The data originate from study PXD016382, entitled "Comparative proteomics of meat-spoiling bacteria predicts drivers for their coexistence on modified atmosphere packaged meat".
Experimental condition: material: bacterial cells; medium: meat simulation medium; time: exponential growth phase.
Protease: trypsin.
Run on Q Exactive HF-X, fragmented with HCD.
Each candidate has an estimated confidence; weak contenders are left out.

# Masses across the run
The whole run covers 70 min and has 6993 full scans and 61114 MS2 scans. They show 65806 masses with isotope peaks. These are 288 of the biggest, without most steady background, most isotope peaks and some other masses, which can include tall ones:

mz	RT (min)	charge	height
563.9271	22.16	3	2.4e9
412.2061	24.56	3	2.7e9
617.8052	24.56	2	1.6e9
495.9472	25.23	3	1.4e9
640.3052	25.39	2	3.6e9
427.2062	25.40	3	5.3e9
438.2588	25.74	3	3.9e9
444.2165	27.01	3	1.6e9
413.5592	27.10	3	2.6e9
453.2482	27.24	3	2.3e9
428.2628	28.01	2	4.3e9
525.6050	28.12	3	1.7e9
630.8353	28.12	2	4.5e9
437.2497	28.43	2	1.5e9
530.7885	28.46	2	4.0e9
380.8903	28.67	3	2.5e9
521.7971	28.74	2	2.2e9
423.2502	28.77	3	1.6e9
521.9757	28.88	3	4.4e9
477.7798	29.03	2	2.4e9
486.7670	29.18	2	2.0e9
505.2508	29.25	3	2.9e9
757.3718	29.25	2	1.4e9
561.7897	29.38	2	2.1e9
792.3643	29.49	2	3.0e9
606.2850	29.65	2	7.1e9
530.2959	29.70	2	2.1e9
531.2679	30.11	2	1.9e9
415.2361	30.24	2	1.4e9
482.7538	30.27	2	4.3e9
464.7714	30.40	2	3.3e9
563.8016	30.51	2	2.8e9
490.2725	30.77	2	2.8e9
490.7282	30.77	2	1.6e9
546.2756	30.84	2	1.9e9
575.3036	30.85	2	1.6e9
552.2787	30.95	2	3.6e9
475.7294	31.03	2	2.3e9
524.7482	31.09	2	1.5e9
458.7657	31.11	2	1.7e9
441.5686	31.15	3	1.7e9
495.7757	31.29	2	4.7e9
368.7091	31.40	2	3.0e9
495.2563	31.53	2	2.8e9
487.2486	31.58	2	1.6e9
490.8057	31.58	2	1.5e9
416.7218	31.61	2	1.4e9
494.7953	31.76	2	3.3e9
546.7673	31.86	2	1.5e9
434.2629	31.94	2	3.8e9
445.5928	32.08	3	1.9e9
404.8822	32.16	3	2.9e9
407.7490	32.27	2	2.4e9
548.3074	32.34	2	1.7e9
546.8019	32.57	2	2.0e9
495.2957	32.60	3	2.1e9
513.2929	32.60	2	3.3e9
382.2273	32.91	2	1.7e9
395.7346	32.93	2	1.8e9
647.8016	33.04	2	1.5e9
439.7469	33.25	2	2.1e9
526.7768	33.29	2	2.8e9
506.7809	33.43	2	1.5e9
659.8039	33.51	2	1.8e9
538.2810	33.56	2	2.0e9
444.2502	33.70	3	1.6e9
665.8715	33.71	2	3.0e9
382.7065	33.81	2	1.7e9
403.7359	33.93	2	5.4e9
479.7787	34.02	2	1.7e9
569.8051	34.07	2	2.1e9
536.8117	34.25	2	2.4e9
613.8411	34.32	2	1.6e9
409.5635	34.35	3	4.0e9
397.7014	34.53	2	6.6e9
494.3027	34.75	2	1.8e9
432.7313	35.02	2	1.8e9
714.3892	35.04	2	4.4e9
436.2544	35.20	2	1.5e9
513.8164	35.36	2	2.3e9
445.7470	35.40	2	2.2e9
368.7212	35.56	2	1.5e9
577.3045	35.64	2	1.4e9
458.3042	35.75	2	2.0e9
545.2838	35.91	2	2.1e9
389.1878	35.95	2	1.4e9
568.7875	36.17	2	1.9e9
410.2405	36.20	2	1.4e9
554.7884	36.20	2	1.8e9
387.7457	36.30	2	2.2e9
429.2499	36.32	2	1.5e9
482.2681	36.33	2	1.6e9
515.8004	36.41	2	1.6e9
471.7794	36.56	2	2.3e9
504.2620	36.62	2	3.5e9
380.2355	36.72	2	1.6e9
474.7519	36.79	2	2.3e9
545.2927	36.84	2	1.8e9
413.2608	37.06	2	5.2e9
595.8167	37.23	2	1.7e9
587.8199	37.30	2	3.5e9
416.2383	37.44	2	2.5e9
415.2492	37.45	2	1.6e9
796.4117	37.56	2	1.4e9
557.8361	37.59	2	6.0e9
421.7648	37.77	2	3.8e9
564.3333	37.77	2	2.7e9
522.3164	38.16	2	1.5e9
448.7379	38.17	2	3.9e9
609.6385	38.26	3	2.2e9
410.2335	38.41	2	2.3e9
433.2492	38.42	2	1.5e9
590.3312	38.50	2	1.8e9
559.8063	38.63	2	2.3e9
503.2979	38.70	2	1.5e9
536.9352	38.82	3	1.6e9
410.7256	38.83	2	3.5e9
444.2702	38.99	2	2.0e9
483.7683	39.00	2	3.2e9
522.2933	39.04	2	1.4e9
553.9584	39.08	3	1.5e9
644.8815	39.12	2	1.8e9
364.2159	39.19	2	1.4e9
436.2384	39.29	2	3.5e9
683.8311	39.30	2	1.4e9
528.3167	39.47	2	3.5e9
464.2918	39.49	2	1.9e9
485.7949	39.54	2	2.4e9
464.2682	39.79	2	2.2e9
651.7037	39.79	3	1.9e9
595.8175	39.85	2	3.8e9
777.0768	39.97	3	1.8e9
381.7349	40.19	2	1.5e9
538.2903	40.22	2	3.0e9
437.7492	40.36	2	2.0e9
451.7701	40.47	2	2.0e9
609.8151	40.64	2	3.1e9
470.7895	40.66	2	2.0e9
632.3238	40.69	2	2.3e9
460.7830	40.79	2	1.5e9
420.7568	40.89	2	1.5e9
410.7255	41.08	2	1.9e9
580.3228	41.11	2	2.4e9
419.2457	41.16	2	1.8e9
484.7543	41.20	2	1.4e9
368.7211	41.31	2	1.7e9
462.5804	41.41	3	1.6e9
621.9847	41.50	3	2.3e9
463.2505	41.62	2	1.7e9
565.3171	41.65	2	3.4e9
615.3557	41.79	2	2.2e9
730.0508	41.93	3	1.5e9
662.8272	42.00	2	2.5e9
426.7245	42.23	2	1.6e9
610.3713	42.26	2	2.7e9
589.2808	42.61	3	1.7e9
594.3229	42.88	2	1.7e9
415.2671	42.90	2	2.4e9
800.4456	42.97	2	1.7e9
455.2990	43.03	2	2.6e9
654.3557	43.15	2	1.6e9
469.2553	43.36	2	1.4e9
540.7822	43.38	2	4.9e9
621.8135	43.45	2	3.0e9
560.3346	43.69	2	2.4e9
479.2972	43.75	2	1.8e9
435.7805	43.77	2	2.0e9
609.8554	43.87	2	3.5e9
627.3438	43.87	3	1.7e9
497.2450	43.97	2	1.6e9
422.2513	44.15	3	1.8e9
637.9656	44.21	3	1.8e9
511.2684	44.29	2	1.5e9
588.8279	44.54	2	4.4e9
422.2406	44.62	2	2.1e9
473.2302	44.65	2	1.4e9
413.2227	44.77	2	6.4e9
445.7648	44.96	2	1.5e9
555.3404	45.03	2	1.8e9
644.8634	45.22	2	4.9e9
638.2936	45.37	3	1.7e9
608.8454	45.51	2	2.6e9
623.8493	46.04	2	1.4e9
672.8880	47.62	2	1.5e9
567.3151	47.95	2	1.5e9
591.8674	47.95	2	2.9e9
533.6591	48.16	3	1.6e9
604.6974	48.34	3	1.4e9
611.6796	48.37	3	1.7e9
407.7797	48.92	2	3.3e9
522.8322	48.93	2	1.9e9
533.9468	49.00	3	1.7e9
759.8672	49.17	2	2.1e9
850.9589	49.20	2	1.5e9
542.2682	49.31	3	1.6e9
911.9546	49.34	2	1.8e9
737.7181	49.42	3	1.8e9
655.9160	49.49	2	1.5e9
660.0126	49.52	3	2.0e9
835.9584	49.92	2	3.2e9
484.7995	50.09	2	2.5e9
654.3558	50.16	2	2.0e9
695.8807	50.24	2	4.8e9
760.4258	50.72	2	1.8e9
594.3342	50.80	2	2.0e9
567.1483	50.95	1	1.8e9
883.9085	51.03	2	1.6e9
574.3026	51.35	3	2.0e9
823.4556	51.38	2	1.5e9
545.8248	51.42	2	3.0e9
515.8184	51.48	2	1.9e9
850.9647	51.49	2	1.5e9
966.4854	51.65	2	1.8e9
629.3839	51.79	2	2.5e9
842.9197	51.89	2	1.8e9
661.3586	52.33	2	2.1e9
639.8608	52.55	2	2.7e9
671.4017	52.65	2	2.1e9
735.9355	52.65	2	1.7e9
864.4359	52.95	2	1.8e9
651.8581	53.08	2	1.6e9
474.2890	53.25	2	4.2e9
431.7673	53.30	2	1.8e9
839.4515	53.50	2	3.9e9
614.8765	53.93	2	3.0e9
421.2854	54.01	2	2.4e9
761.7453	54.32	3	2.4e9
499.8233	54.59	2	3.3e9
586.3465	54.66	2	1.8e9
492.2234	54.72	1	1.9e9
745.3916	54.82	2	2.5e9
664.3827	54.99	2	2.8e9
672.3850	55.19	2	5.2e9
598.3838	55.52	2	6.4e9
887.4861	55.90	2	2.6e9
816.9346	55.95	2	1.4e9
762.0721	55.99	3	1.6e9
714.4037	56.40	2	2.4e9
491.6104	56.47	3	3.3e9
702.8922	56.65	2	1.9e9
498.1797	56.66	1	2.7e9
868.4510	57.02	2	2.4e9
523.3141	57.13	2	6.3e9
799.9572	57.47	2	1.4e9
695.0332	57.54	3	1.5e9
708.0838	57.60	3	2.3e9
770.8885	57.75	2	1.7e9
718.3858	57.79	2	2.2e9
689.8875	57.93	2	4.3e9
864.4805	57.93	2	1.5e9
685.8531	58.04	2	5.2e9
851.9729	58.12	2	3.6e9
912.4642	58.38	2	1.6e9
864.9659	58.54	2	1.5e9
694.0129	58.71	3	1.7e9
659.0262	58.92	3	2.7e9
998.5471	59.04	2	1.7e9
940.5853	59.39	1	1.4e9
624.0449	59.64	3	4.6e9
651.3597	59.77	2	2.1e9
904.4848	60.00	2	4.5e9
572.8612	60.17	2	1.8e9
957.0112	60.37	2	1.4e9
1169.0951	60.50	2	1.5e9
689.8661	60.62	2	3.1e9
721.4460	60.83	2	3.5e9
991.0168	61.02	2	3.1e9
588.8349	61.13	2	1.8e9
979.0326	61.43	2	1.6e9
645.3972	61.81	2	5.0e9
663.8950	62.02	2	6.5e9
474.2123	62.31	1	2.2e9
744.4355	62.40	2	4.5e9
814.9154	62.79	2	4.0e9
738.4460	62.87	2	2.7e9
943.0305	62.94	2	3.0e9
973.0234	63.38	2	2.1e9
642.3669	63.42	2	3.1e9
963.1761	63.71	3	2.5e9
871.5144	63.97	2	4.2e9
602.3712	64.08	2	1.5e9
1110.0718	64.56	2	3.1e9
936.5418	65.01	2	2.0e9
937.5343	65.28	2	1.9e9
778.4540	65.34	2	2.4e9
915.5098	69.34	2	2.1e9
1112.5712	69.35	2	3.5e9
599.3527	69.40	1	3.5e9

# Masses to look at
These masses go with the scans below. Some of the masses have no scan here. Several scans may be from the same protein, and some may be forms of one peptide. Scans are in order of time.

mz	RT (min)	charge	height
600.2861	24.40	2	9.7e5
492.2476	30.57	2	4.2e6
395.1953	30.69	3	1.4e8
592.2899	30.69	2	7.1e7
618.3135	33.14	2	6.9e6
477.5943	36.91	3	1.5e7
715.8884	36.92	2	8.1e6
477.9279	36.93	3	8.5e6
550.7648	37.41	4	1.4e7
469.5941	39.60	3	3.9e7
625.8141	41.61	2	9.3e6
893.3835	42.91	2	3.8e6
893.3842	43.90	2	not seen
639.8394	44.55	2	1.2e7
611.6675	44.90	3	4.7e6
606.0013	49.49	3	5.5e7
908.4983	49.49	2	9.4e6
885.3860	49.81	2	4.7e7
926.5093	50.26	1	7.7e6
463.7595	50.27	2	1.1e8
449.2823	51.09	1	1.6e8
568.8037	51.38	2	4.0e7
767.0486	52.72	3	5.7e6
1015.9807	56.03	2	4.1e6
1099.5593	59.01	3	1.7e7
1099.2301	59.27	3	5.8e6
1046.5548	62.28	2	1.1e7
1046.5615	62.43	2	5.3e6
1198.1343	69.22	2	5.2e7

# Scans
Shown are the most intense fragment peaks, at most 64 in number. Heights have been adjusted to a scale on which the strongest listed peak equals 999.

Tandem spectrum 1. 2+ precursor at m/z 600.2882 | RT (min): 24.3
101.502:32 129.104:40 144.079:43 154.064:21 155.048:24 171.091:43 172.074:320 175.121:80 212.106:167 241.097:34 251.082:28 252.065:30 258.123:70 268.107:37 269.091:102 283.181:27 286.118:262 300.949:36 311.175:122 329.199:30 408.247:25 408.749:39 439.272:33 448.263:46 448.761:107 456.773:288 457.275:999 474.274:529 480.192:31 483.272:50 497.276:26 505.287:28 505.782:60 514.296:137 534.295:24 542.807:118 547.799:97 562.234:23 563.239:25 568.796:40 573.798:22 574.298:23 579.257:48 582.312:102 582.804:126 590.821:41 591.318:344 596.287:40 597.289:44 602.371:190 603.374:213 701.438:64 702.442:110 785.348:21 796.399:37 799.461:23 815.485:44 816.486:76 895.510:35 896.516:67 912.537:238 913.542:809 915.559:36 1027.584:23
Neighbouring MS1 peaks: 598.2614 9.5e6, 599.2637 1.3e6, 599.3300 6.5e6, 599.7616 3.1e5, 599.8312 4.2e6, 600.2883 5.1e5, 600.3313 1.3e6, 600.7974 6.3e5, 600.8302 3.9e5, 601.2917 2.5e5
Interpreted peaks: 175.121: y1, 329.199: y3, 785.348: y7
First choice: AETLDGM[+15.9949]HPGR
Certainty: 0.85

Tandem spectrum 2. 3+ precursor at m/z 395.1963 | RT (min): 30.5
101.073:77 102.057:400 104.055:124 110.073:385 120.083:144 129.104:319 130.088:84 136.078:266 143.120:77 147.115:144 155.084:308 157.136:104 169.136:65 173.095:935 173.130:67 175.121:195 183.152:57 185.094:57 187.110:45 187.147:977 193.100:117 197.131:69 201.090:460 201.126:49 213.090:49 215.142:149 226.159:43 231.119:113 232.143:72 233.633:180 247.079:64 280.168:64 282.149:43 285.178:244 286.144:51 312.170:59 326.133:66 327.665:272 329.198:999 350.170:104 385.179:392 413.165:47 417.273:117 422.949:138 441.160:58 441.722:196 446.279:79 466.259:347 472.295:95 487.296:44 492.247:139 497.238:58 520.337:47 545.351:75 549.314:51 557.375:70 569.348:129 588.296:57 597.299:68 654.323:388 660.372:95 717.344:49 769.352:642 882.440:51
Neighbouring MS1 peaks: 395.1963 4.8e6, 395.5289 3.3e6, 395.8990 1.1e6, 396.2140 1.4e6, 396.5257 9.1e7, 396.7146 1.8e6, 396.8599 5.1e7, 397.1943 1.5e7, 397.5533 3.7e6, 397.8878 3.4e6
Against scan 1, this peptide measures about 15.99 Da lighter. The peaks in common include that scan's y1 and y3. Moved by the same mass: scan 1's y7 to 769.352.
Interpreted peaks: 175.121: y1, 232.143: y2, 329.198: y3, 466.259: y4, 233.633: y4++, 597.299: y5, 654.323: y6, 327.665: y6++, 769.352: y7, 385.179: y7++, 882.440: y8, 441.722: y8++, 492.247: y9++, 201.090: b2, 312.170: y3-NH3, 173.095: a2, 155.084: PG internal, 187.147: TL-CO internal, 197.131: TL-H2O internal, 215.142: TL internal, 286.144: LDG internal, 326.133: GMH internal, 441.160: DGMH internal, 102.057: immonium E, 104.055: immonium M, 110.073: immonium H
First choice: AETLDGMHPGR
Certainty: 0.99

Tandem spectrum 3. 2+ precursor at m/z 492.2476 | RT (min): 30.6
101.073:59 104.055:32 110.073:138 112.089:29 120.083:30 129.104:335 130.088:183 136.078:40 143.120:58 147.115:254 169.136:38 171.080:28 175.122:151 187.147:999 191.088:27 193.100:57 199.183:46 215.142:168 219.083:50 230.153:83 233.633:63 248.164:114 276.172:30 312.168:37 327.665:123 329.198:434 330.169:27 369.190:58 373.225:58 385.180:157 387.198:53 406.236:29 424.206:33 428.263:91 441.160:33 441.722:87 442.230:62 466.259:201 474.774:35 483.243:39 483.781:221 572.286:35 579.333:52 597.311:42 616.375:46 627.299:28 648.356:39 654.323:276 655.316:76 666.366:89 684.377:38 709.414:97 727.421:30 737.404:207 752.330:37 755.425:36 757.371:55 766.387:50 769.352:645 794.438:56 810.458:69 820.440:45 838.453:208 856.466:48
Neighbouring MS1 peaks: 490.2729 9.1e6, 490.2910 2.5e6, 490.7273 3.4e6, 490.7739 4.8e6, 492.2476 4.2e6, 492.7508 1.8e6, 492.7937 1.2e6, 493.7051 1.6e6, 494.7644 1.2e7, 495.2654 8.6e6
Compared with scan 2, this peptide measures about 200.09 Da lighter. The peaks in common include that scan's y3, y4, y4++, y6, y6++, y7, y7++ and y8++.
Interpreted peaks: 175.122: y1, 329.198: y3, 466.259: y4, 233.633: y4++, 654.323: y6, 327.665: y6++, 769.352: y7, 385.180: y7++, 441.722: y8++, 215.142: b2, 330.169: b3, 312.168: y3-NH3, 752.330: y7-NH3, 187.147: a2, 483.243: p-H2O++, 441.160: DGMH internal, 104.055: immonium M, 110.073: immonium H, 112.089: immonium R-NH3
First choice: TLDGMHPGR
Certainty: 0.99

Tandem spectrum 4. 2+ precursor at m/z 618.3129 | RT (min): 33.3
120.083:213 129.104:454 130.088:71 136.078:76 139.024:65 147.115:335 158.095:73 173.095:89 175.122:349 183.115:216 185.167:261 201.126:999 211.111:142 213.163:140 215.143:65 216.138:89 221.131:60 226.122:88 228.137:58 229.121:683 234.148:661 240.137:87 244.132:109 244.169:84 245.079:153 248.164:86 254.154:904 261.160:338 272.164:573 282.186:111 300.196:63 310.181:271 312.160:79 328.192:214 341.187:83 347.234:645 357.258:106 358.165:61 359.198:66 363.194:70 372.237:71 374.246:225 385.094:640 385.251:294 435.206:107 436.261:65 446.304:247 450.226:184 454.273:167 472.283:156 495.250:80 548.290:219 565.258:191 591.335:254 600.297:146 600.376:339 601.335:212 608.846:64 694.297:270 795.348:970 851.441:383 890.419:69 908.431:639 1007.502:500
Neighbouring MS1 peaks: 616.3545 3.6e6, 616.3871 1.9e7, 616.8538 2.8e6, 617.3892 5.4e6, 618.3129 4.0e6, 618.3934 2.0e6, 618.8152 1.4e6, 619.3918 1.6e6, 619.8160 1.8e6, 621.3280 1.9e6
Interpreted peaks: 147.115: y1, 363.194: y3, 450.226: y4, 565.258: y5, 694.297: y6, 795.348: y7, 908.431: y8, 1007.502: y9, 229.121: b2, 328.192: b3, 129.104: y1-H2O, 130.088: y1-NH3, 890.419: y8-H2O, 495.250: y9-H2O++, 211.111: b2-H2O, 310.181: b3-H2O, 201.126: a2, 300.196: a3
First choice: EVVLTEDSSEK
Certainty: 0.95

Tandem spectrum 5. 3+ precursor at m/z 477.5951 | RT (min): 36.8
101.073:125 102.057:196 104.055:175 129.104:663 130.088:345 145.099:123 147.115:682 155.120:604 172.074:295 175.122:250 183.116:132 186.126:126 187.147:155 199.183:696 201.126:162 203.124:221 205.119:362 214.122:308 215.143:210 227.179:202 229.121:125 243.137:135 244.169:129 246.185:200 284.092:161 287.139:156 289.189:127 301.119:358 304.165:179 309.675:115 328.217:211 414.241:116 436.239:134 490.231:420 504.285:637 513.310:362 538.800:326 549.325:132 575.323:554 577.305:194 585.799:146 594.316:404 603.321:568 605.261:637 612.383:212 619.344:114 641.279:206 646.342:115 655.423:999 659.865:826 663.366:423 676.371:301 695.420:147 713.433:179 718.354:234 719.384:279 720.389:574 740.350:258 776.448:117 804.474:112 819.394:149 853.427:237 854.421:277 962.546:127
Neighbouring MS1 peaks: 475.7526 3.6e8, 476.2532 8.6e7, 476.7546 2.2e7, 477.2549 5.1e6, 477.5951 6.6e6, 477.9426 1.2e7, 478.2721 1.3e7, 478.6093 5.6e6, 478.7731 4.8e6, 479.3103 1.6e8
Interpreted peaks: 175.122: y1, 304.165: y2, 490.231: y4, 605.261: y5, 718.354: y6, 819.394: y7, 186.126: b2, 414.241: b4, 513.310: b5, 612.383: b6, 713.433: b7, 287.139: y2-NH3, 695.420: b7-H2O, 102.057: immonium E
First choice: KGEVVVTLDGEER
Certainty: 0.99

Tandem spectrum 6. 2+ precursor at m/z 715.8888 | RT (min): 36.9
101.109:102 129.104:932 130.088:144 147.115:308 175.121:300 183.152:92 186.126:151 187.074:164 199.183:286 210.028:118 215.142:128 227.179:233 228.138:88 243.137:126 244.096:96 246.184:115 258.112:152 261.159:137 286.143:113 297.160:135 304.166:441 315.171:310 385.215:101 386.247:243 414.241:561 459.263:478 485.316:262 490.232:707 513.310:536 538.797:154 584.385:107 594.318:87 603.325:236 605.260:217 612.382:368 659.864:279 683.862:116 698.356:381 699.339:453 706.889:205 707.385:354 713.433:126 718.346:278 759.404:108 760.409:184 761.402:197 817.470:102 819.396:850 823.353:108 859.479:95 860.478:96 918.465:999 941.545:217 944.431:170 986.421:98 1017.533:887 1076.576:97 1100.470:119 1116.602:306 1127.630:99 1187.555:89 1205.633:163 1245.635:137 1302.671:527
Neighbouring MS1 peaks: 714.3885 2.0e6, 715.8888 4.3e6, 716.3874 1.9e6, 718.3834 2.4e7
The same neutral mass as scan 5, in a different charge state and at about the same time. The peaks in common include scan 5's b6, b7, y1, y2, y4, y5, y6 and y7.
Interpreted peaks: 175.121: y1, 304.166: y2, 490.232: y4, 605.260: y5, 718.346: y6, 819.396: y7, 918.465: y8, 1017.533: y9, 1116.602: y10, 1302.671: y12, 186.126: b2, 315.171: b3, 414.241: b4, 513.310: b5, 612.382: b6, 713.433: b7, 941.545: b9, 297.160: b3-H2O, 101.109: a1, 386.247: a4, 485.316: a5, 584.385: a6, 706.889: p-H2O++, 187.074: GE internal, 215.142: TL internal, 286.143: GEV internal, 385.215: GEVV internal
First choice: KGEVVVTLDGEER
Certainty: 0.99

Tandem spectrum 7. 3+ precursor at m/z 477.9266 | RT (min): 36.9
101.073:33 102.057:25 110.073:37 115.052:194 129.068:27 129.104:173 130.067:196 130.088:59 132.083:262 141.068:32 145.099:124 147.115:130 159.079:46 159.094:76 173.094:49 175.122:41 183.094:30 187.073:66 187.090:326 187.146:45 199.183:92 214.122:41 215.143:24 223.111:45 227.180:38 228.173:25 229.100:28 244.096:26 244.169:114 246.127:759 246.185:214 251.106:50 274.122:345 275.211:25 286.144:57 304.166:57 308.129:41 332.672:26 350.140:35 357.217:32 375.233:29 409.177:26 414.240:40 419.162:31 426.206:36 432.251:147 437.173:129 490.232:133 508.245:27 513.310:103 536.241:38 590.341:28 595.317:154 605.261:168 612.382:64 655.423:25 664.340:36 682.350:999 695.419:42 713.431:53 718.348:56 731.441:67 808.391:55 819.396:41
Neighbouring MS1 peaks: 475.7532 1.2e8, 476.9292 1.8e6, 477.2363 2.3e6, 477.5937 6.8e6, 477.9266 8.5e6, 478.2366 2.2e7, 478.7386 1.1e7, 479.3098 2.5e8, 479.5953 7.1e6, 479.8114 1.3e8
Interpreted peaks: 175.122: y1, 304.166: y2, 490.232: y4, 605.261: y5, 718.348: y6, 819.396: y7, 414.240: b4, 513.310: b5, 612.382: b6, 713.431: b7, 357.217: b7++, 695.419: b7-H2O, 102.057: immonium E
First choice: KGEVVVTLDGEER via the M+1 peak
Certainty: 0.90

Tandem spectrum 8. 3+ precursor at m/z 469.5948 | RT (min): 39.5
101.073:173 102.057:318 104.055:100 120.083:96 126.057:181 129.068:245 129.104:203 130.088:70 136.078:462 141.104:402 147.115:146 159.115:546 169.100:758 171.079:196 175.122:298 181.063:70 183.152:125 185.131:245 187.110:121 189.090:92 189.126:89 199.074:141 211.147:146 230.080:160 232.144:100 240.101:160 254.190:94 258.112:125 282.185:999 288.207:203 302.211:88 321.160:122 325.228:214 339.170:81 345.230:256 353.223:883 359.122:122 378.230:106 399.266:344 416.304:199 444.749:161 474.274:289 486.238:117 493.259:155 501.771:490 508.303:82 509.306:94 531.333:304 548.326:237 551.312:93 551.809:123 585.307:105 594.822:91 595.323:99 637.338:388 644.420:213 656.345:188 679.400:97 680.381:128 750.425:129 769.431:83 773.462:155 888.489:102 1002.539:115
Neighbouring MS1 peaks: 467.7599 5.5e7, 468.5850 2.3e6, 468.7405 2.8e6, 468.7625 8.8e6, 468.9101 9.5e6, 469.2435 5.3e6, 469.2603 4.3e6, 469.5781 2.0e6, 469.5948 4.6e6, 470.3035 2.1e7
Interpreted peaks: 175.122: y1, 232.144: y2, 345.230: y3, 474.274: y4, 637.338: y5, 750.425: y6, 486.238: b4, 585.307: b5, 656.345: b6, 769.431: b7, 101.073: immonium Q, 102.057: immonium E, 136.078: immonium Y
First choice: KNQDVALYEIGR via the M+1 peak
Certainty: 0.99

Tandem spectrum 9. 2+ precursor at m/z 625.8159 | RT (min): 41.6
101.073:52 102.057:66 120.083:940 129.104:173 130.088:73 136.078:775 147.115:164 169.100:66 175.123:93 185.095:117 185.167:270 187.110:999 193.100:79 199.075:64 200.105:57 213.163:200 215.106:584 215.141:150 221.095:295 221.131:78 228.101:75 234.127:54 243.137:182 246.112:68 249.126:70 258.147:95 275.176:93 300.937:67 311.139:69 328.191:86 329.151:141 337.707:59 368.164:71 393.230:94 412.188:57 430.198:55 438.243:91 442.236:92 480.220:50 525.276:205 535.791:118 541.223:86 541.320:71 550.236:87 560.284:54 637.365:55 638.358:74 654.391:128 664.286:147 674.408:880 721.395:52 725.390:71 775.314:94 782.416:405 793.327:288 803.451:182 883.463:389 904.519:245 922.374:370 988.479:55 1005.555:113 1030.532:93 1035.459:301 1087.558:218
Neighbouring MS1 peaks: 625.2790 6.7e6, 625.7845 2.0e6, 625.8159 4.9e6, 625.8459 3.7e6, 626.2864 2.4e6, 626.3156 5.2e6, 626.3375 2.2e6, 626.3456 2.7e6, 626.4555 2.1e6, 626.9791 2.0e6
Interpreted peaks: 147.115: y1, 275.176: y2, 438.243: y3, 525.276: y4, 638.358: y5, 725.390: y6, 782.416: y7, 883.463: y8, 442.236: y8++, 1030.532: y9, 1087.558: y10, 221.095: b2, 368.164: b3, 129.104: y1-H2O, 130.088: y1-NH3, 258.147: y2-NH3, 193.100: a2, 228.101: TGS-H2O internal, 246.112: TGS internal, 101.073: immonium Q, 120.083: immonium F, 136.078: immonium Y
First choice: YGFTGSISYQK
Certainty: 0.99

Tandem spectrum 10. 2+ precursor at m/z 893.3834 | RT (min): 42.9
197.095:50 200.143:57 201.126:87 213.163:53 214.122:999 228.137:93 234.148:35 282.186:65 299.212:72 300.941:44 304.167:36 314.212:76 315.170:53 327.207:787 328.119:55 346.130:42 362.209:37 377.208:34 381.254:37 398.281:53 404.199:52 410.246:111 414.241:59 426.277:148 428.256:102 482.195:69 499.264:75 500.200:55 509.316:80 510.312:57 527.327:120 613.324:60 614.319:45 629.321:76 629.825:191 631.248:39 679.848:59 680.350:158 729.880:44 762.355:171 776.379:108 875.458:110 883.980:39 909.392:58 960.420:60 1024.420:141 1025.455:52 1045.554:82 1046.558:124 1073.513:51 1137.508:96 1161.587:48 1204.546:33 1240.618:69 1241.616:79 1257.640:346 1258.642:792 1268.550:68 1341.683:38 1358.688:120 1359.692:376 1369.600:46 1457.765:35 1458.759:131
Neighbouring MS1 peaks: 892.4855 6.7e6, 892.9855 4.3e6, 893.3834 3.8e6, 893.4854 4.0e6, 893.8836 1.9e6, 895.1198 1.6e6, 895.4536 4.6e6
Interpreted peaks: 304.167: y2, 762.355: y6, 909.392: y7, 1024.420: y8, 1137.508: y9, 1268.550: y10, 1369.600: y11, 346.130: b3, 960.420: y8-CH4SO, 1073.513: y9-CH4SO, 1204.546: y10-CH4SO, 328.119: b3-H2O, 631.248: b6-H2O
First choice: ESEATMLDM[+15.9949]PMTEER
Certainty: 0.90

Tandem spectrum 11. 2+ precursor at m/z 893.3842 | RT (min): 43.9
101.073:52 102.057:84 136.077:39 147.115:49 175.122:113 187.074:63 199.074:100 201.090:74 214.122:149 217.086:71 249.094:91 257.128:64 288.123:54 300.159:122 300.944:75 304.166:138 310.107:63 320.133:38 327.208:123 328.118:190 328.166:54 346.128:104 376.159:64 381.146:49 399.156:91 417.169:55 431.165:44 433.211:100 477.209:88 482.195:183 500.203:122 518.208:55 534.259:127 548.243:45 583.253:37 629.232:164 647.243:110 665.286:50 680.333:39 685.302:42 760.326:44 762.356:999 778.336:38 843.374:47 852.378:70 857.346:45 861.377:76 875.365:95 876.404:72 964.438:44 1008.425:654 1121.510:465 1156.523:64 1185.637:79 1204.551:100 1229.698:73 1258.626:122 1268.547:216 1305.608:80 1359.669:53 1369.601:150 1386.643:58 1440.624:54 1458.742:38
The same precursor as scan 10. A modification may sit on another residue here, which would move the fragments between the two sites. Shared peaks include scan 10's b3, y2, y6, y10 and y11.
Interpreted peaks: 175.122: y1, 304.166: y2, 433.211: y3, 534.259: y4, 762.356: y6, 1008.425: y8, 1121.510: y9, 1268.547: y10, 1369.601: y11, 685.302: y11++, 1440.624: y12, 217.086: b2, 346.128: b3, 417.169: b4, 518.208: b5, 778.336: b7, 1204.551: y10-CH4SO, 199.074: b2-H2O, 328.118: b3-H2O, 399.156: b4-H2O, 500.203: b5-H2O, 647.243: b6-H2O, 760.326: b7-H2O, 875.365: b8-H2O, 102.057: a1, 861.377: p-CH4SO++, 201.090: EA internal, 249.094: TM[+15.9949] internal, 288.123: SEA internal, 320.133: ATM[+15.9949] internal, 376.159: M[+15.9949]LD internal, 477.209: TM[+15.9949]LD internal
First choice: ESEATM[+15.9949]LDMPMTEER
Certainty: 0.99

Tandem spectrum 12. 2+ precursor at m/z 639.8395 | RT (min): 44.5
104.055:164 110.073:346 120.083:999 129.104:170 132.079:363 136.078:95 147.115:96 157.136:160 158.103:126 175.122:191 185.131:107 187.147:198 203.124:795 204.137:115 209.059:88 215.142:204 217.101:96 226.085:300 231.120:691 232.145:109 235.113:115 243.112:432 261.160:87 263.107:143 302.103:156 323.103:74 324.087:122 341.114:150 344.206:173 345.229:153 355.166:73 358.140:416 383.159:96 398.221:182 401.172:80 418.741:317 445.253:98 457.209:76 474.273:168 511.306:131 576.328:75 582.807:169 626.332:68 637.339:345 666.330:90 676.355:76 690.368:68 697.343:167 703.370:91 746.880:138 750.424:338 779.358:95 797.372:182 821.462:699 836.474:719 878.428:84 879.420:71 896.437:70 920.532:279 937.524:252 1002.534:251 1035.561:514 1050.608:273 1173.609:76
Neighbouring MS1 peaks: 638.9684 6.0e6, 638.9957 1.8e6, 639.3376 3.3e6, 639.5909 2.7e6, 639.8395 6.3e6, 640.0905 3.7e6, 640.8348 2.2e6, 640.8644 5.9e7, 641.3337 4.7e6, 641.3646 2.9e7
Interpreted peaks: 175.122: y1, 232.145: y2, 345.229: y3, 474.273: y4, 637.339: y5, 750.424: y6, 821.462: y7, 920.532: y8, 1035.561: y9, 243.112: b2, 358.140: b3, 457.209: b4, 226.085: b2-NH3, 341.114: b3-NH3, 136.078: immonium Y
First choice: NQDVALYEIGR via the M+1 peak
Certainty: 0.99

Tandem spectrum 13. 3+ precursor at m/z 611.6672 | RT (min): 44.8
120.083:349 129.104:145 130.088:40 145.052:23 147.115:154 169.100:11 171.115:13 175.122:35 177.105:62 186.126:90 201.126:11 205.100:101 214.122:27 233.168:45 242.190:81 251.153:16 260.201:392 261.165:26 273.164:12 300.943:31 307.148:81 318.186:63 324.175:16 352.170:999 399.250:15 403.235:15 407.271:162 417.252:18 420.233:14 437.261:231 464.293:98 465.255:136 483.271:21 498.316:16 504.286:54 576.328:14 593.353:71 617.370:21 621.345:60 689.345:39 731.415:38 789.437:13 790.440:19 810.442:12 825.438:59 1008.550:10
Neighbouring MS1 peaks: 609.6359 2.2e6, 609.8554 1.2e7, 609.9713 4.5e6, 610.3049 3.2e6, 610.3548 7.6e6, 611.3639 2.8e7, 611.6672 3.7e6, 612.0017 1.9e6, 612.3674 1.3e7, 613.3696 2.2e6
Interpreted peaks: 175.122: y1, 403.235: y3, 504.286: y4, 617.370: y5, 731.415: y6, 689.345: y12++, 214.122: b2, 186.126: a2
First choice: NVLKPM[+15.9949]DSSLNITLDR via the M+1 peak
Certainty: 0.90

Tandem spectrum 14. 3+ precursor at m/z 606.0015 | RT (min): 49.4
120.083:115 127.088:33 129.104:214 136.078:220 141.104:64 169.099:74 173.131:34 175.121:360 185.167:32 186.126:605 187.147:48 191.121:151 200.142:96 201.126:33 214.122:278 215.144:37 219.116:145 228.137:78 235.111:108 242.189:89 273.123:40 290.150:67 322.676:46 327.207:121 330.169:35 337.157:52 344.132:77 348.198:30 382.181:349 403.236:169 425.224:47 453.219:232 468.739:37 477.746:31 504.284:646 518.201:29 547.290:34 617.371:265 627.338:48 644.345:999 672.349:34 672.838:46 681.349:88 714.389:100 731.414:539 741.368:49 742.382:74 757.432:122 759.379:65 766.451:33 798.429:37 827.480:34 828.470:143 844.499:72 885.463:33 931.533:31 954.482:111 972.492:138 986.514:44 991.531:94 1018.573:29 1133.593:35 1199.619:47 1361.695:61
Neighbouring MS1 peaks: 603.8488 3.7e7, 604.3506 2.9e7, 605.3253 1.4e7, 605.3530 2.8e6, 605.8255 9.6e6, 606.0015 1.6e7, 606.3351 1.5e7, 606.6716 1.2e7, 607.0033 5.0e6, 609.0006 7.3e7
Interpreted peaks: 175.121: y1, 290.150: y2, 403.236: y3, 504.284: y4, 617.371: y5, 731.414: y6, 844.499: y7, 931.533: y8, 1018.573: y9, 1133.593: y10, 1361.695: y12, 681.349: y12++, 214.122: b2, 327.207: b3, 798.429: b7, 885.463: b8, 972.492: b9, 1199.619: b11, 273.123: y2-NH3, 714.389: y6-NH3, 827.480: y7-NH3, 672.349: y12-H2O++, 672.838: y12-NH3++, 954.482: b9-H2O, 477.746: b9-H2O++, 186.126: a2, 173.131: SL-CO internal, 187.147: IT-CO internal, 200.142: LN-CO internal, 201.126: SL internal, 215.144: IT internal, 228.137: LN internal, 242.189: LK internal, 330.169: TLD internal, 344.132: PMD internal, 518.201: PMDSS internal
First choice: NVLKPMDSSLNITLDR
Certainty: 0.99
Apparently also in the isolation window: AFYAIPGSLDR, charge 2, m/z 605.33; its peaks: 219.116: b2, 382.181: b3, 453.219: b4, 547.290: y5, 644.345: y6, 757.432: y7, 828.470: y8, 991.531: y9

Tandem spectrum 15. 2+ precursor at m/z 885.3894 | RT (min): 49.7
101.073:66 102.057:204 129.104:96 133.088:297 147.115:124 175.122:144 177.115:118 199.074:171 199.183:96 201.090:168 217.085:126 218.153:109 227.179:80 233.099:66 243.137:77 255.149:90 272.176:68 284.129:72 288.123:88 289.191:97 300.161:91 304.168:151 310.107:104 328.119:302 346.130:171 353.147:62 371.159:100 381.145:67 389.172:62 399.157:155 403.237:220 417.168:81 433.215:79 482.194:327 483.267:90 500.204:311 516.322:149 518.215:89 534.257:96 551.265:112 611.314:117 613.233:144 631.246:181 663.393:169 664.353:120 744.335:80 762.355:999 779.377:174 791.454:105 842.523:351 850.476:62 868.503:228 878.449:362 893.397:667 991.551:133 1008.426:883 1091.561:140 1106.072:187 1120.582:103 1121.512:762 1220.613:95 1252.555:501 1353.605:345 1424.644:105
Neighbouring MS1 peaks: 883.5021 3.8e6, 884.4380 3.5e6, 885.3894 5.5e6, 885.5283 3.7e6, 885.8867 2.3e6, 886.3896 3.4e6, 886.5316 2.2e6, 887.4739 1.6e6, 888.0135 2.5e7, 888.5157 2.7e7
Relative to scan 10, this peptide measures about 15.99 Da lighter. The peaks in common include scan 10's b3, y2 and y6. Moved by the same mass: that scan's y7 to 893.397, y8 to 1008.426, y9 to 1121.512, y10 to 1252.555, y11 to 1353.605.
Interpreted peaks: 175.122: y1, 304.168: y2, 433.215: y3, 534.257: y4, 762.355: y6, 893.397: y7, 1008.426: y8, 1121.512: y9, 1252.555: y10, 1353.605: y11, 1424.644: y12, 217.085: b2, 346.130: b3, 417.168: b4, 518.215: b5, 199.074: b2-H2O, 328.119: b3-H2O, 399.157: b4-H2O, 500.204: b5-H2O, 631.246: b6-H2O, 744.335: b7-H2O, 102.057: a1, 389.172: a4, 201.090: EA internal, 233.099: TM internal, 288.123: SEA internal
First choice: ESEATMLDMPMTEER
Certainty: 0.99

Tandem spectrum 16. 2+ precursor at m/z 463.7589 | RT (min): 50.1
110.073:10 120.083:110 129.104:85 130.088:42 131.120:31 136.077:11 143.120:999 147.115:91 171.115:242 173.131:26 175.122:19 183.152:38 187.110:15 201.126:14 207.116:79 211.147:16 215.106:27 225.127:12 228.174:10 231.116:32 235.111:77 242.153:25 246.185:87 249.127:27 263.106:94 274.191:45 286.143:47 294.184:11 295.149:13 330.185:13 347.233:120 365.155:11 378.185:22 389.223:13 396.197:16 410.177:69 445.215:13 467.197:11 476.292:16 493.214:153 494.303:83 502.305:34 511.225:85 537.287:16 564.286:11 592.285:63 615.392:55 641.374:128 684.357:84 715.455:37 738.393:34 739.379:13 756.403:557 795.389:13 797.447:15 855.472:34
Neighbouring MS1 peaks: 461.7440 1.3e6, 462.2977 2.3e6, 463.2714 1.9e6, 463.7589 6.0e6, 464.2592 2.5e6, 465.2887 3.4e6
Interpreted peaks: 147.115: y1, 246.185: y2, 347.233: y3, 494.303: y4, 641.374: y5, 756.403: y6, 855.472: y7, 171.115: b2, 286.143: b3, 129.104: y1-H2O, 130.088: y1-NH3, 228.174: y2-H2O, 476.292: y4-H2O, 738.393: y6-H2O, 739.379: y6-NH3, 143.120: a2, 173.131: TV-CO internal, 187.110: VD-CO internal, 201.126: TV internal, 215.106: VD internal, 231.116: FT-H2O internal, 235.111: DF-CO internal, 249.127: FT internal, 263.106: DF internal, 295.149: FF internal, 378.185: FFT-H2O internal, 396.197: FFT internal, 410.177: DFF internal, 511.225: DFFT internal, 120.083: immonium F
First choice: AVDFFTVK
Certainty: 0.99

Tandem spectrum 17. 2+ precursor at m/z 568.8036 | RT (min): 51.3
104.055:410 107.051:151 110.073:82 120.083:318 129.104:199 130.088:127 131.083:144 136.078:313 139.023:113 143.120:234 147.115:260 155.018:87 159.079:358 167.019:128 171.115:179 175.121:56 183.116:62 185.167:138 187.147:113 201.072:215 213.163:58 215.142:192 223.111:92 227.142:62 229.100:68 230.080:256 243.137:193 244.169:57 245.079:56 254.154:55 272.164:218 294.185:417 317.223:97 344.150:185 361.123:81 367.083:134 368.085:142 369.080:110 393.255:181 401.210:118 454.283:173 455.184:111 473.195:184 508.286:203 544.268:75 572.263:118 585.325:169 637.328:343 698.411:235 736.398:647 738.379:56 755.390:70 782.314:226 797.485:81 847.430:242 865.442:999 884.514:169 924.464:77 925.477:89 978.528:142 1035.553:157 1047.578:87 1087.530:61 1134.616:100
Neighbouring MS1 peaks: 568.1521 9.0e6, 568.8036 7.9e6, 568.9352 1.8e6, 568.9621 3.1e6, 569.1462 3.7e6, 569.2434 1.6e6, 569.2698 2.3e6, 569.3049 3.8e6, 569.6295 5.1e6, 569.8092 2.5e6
Interpreted peaks: 147.115: y1, 294.185: y2, 393.255: y3, 508.286: y4, 637.328: y5, 736.398: y6, 865.442: y7, 978.528: y8, 1035.553: y9, 159.079: b2, 272.164: b3, 401.210: b4, 129.104: y1-H2O, 130.088: y1-NH3, 847.430: y7-H2O, 254.154: b3-H2O, 131.083: a2, 244.169: a3, 143.120: GI-CO internal, 171.115: GI internal, 215.142: IE-CO internal, 243.137: IE internal, 245.079: ED internal, 344.150: VED internal, 473.195: EVED internal, 120.083: immonium F
First choice: TGIEVEDVFK
Certainty: 0.99

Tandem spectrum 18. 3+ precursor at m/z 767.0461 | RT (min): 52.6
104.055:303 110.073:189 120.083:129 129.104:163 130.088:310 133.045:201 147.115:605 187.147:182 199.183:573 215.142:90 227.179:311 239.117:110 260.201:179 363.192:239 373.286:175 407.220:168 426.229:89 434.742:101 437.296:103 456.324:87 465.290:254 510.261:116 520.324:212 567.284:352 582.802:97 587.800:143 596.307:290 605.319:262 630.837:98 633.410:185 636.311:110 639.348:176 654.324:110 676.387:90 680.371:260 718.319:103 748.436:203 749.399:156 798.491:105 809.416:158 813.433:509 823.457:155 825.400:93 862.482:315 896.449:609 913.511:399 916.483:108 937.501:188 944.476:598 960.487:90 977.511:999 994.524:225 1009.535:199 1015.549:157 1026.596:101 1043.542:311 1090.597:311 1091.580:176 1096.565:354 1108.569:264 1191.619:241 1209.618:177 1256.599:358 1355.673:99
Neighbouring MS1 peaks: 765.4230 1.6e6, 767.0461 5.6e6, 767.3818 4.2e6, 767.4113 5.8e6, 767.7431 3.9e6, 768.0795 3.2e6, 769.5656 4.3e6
Interpreted peaks: 147.115: y1, 363.192: y3, 510.261: y4, 567.284: y5, 680.371: y6, 809.416: y7, 896.449: y8, 1009.535: y9, 1096.565: y10, 1256.599: y11, 1355.673: y12, 813.433: b8, 407.220: b8++, 944.476: b9, 1043.542: b10, 129.104: y1-H2O, 130.088: y1-NH3, 916.483: a9, 1015.549: a10, 104.055: immonium M, 120.083: immonium F, 133.045: immonium C(cam)
First choice: IRGEVSNGMVC[+57.0215]SLSELGFSEK
Certainty: 0.90
Apparently also in the isolation window: IITHPNFNGNTLDNDIM[+15.9949]LIK, charge 3, m/z 767.07; its peaks: 227.179: b2, 260.201: y2, 373.286: y3, 465.290: b4, 520.324: y4, 633.410: y5, 676.387: b6, 748.436: y6, 823.457: b7, 862.482: y7, 937.501: b8, 977.511: y8, 994.524: b9, 1090.597: y9, 1108.569: b10, 1209.618: b11

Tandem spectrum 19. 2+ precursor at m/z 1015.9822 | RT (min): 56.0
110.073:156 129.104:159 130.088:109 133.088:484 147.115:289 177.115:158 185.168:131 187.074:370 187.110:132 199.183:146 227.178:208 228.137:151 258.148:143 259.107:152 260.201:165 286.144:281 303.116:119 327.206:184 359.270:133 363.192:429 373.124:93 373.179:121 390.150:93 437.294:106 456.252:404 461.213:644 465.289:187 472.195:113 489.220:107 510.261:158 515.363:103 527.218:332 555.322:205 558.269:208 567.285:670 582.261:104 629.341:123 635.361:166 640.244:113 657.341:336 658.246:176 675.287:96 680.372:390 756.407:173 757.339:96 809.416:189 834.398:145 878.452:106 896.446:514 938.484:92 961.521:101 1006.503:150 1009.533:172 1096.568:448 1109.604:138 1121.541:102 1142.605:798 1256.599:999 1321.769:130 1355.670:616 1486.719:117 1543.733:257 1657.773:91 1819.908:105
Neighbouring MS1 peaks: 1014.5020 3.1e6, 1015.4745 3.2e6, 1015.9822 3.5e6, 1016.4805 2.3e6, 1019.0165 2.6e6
Interpreted peaks: 147.115: y1, 363.192: y3, 510.261: y4, 567.285: y5, 680.372: y6, 809.416: y7, 896.446: y8, 1009.533: y9, 1096.568: y10, 1256.599: y11, 1355.670: y12, 1486.719: y13, 1543.733: y14, 1657.773: y15, 187.074: b2, 286.144: b3, 373.179: b4, 675.287: b7, 129.104: y1-H2O, 130.088: y1-NH3, 527.218: b6-NH3, 258.148: a3, 187.110: VS internal, 259.107: SNG internal, 303.116: NGM internal, 390.150: SNGM internal
First choice: GEVSNGMVC[+57.0215]SLSELGFSEK via the M+1 peak
Certainty: 0.99

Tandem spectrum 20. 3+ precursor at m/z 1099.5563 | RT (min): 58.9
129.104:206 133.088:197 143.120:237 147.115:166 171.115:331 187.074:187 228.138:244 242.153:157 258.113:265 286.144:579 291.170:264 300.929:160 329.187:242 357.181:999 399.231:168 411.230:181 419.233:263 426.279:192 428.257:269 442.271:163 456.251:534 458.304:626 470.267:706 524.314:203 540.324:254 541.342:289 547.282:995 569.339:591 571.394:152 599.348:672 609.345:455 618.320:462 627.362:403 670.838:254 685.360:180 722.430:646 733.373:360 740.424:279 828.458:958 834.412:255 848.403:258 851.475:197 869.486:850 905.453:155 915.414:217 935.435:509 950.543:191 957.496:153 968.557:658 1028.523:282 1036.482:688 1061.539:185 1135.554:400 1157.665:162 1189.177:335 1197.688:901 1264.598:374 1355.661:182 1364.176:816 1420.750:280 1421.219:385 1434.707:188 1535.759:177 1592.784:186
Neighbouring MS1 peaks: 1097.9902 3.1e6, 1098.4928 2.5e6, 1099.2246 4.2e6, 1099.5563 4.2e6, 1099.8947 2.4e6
Interpreted peaks: 147.115: y1, 291.170: y3, 419.233: y4, 733.373: y6, 848.403: y7, 935.435: y8, 1036.482: y9, 1135.554: y10, 1264.598: y11, 1434.707: y13, 1535.759: y14, 1364.176: y25++, 171.115: b2, 228.138: b3, 357.181: b4, 456.251: b5, 569.339: b6, 129.104: y1-H2O, 1355.661: y25-NH3++, 143.120: a2, 329.187: a4, 428.257: a5, 541.342: a6, 258.113: AGE internal, 286.144: GEV internal, 399.231: GEVL internal
First choice: VAGEVLPLEEEHVAGVMTGLEVTSDWQQSGK via the M+1 peak
Certainty: 0.99

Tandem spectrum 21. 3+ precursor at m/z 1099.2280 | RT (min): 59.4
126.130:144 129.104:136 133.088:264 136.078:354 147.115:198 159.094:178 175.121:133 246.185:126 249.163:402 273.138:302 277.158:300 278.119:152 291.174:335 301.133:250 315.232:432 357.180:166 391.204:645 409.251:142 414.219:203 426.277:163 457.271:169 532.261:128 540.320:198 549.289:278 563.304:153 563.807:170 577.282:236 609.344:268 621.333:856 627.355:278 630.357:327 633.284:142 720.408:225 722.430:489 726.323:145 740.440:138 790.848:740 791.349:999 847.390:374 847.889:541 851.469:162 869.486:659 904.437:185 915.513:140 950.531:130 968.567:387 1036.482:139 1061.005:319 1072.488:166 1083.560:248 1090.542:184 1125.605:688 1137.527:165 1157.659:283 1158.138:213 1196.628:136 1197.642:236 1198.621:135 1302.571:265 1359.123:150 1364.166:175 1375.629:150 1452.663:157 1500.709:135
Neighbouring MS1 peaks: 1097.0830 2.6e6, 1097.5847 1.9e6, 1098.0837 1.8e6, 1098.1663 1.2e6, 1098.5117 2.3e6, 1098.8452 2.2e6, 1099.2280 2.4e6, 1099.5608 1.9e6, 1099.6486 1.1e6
Interpreted peaks: 147.115: y1, 1036.482: y9, 1364.166: y25++, 357.180: b4, 159.094: immonium W
First choice: VAGEVLPLEEEHVAGVMTGLEVTSDWQQSGK
Certainty: 0.30

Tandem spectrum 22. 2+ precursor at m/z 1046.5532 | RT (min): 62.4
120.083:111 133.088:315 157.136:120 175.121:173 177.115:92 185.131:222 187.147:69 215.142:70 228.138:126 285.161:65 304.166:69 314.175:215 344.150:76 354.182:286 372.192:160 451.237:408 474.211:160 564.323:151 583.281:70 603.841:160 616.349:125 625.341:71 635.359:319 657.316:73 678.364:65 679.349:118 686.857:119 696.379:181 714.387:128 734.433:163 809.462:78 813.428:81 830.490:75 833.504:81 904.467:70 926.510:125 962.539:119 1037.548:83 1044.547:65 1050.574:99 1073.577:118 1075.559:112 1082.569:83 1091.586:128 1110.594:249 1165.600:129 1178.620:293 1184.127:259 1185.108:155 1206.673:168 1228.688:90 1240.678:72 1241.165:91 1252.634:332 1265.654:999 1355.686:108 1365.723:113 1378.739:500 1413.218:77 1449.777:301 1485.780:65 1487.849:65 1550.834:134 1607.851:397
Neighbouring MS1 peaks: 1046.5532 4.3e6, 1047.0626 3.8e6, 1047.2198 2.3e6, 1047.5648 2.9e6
Interpreted peaks: 175.121: y1, 304.166: y2, 451.237: y3, 564.323: y4, 635.359: y5, 734.433: y6, 833.504: y7, 962.539: y8, 1091.586: y9, 1178.620: y10, 1265.654: y11, 1378.739: y12, 1449.777: y13, 1550.834: y14, 1607.851: y15, 228.138: b2, 285.161: b3, 372.192: b4, 714.387: b8, 1073.577: y9-H2O, 354.182: b4-H2O, 625.341: b7-H2O, 696.379: b8-H2O, 809.462: b9-H2O, 1037.548: p-H2O++, 157.136: AI-CO internal, 185.131: AI internal, 120.083: immonium F
First choice: INGSLGTAISSEEVVAIFER
Certainty: 0.90

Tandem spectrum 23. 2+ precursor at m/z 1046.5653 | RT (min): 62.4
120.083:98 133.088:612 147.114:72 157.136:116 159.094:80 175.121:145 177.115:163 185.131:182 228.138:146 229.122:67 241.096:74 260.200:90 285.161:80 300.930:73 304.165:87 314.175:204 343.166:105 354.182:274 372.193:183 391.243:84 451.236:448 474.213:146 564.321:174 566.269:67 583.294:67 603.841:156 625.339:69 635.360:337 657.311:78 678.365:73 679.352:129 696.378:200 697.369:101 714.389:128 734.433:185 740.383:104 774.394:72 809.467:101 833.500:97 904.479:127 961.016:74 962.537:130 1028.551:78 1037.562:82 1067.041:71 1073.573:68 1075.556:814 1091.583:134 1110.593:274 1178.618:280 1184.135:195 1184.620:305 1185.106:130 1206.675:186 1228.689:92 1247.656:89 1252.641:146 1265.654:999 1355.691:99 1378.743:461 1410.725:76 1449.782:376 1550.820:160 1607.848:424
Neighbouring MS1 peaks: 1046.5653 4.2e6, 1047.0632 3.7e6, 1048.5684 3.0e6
The same precursor as scan 22 and at about the same time. Recurring here: that scan's y8, y9, y10, y11, y12, y13, y14 and y15.
Interpreted peaks: 175.121: y1, 304.165: y2, 451.236: y3, 564.321: y4, 635.360: y5, 734.433: y6, 833.500: y7, 962.537: y8, 1091.583: y9, 1178.618: y10, 1265.654: y11, 1378.743: y12, 1449.782: y13, 1550.820: y14, 1607.848: y15, 904.479: y17++, 228.138: b2, 285.161: b3, 372.193: b4, 714.389: b8, 1073.573: y9-H2O, 1247.656: y11-H2O, 354.182: b4-H2O, 625.339: b7-H2O, 696.378: b8-H2O, 697.369: b8-NH3, 809.467: b9-H2O, 1037.562: p-H2O++, 157.136: AI-CO internal, 185.131: AI internal, 229.122: EV internal, 120.083: immonium F
First choice: INGSLGTAISSEEVVAIFER
Certainty: 0.99

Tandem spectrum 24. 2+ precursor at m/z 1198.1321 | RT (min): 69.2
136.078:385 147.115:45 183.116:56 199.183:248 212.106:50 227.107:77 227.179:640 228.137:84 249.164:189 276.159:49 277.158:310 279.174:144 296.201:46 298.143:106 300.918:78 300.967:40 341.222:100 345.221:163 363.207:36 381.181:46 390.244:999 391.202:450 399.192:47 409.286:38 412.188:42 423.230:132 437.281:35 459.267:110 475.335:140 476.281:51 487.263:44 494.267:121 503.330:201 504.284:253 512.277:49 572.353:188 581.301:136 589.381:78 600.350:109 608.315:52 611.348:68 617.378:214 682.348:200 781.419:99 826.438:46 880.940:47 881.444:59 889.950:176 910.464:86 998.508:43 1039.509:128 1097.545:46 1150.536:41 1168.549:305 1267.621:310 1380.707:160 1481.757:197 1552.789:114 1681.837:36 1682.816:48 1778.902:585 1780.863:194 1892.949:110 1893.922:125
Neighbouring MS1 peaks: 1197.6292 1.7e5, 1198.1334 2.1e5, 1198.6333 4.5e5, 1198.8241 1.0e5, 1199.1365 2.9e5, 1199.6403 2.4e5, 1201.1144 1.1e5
Interpreted peaks: 147.115: y1, 276.159: y2, 423.230: y3, 494.267: y4, 581.301: y5, 682.348: y6, 781.419: y7, 910.464: y8, 1039.509: y9, 1168.549: y10, 1267.621: y11, 1380.707: y12, 1481.757: y13, 1552.789: y14, 1681.837: y15, 1778.902: y16, 889.950: y16++, 1892.949: y17, 227.179: b2, 390.244: b3, 503.330: b4, 617.378: b5, 1150.536: y10-H2O, 880.940: y16-H2O++, 881.444: y16-NH3++, 600.350: b5-NH3, 826.438: b7-NH3, 199.183: a2, 475.335: a4, 589.381: a5, 212.106: NP internal, 227.107: PE internal, 228.137: LN internal, 249.164: IY-CO internal, 277.158: IY internal, 298.143: PEA internal, 391.202: YLN internal, 399.192: PEAT internal, 412.188: NPEA internal, 512.277: PEATL internal, 611.348: PEATLV internal, 136.078: immonium Y
First choice: LIYLNPEATLVEEEVTSAFEK
Certainty: 0.99

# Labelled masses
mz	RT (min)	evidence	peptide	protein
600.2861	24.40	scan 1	AETLDGM[+15.9949]HPGR	pheT
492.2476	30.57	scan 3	TLDGMHPGR	pheT
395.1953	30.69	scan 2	AETLDGMHPGR	pheT
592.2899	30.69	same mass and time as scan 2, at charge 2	AETLDGMHPGR	pheT
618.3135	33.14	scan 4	EVVLTEDSSEK	pheT
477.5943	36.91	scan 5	KGEVVVTLDGEER	pheT
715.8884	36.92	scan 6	KGEVVVTLDGEER	pheT
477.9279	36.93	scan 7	KGEVVVTLDGEER via the M+1 peak	pheT
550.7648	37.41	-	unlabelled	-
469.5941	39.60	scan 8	KNQDVALYEIGR via the M+1 peak	pheT
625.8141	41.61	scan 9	YGFTGSISYQK	pheT
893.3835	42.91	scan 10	ESEATMLDM[+15.9949]PMTEER	pheT
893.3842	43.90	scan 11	ESEATM[+15.9949]LDMPMTEER	pheT
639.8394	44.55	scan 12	NQDVALYEIGR via the M+1 peak	pheT
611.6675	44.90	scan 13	NVLKPM[+15.9949]DSSLNITLDR via the M+1 peak	pheT
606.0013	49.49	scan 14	NVLKPMDSSLNITLDR	pheT
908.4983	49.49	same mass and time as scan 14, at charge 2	NVLKPMDSSLNITLDR	pheT
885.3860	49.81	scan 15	ESEATMLDMPMTEER	pheT
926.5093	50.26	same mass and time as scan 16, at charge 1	AVDFFTVK	pheT
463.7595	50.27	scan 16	AVDFFTVK	pheT
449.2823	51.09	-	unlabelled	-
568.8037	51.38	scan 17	TGIEVEDVFK	pheT
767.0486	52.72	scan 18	IRGEVSNGMVC[+57.0215]SLSELGFSEK	pheT
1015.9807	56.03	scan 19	GEVSNGMVC[+57.0215]SLSELGFSEK via the M+1 peak	pheT
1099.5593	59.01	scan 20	VAGEVLPLEEEHVAGVMTGLEVTSDWQQSGK via the M+1 peak	pheT
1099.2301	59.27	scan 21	VAGEVLPLEEEHVAGVMTGLEVTSDWQQSGK (only a guess)	pheT, if the peptide is right
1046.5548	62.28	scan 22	INGSLGTAISSEEVVAIFER	pheT
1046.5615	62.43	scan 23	INGSLGTAISSEEVVAIFER	pheT
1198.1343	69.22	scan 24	LIYLNPEATLVEEEVTSAFEK	pheT

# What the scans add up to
- Scans 1, 2, 3, 4, 5, 6, 7, 8, 9, 10, 11, 12, 13, 14, 15, 16, 17, 18, 19, 20, 22, 23 and 24: 16 peptides of Phenylalanine--tRNA ligase beta subunit (pheT, A0A7Z8CXK6). These scans cover residues 32-41, 114-134, 201-211, 296-308, 409-444, 540-554, 576-587, 592-630, 640-661 and 774-794 of its 808 residues. Scan 21 may belong here too.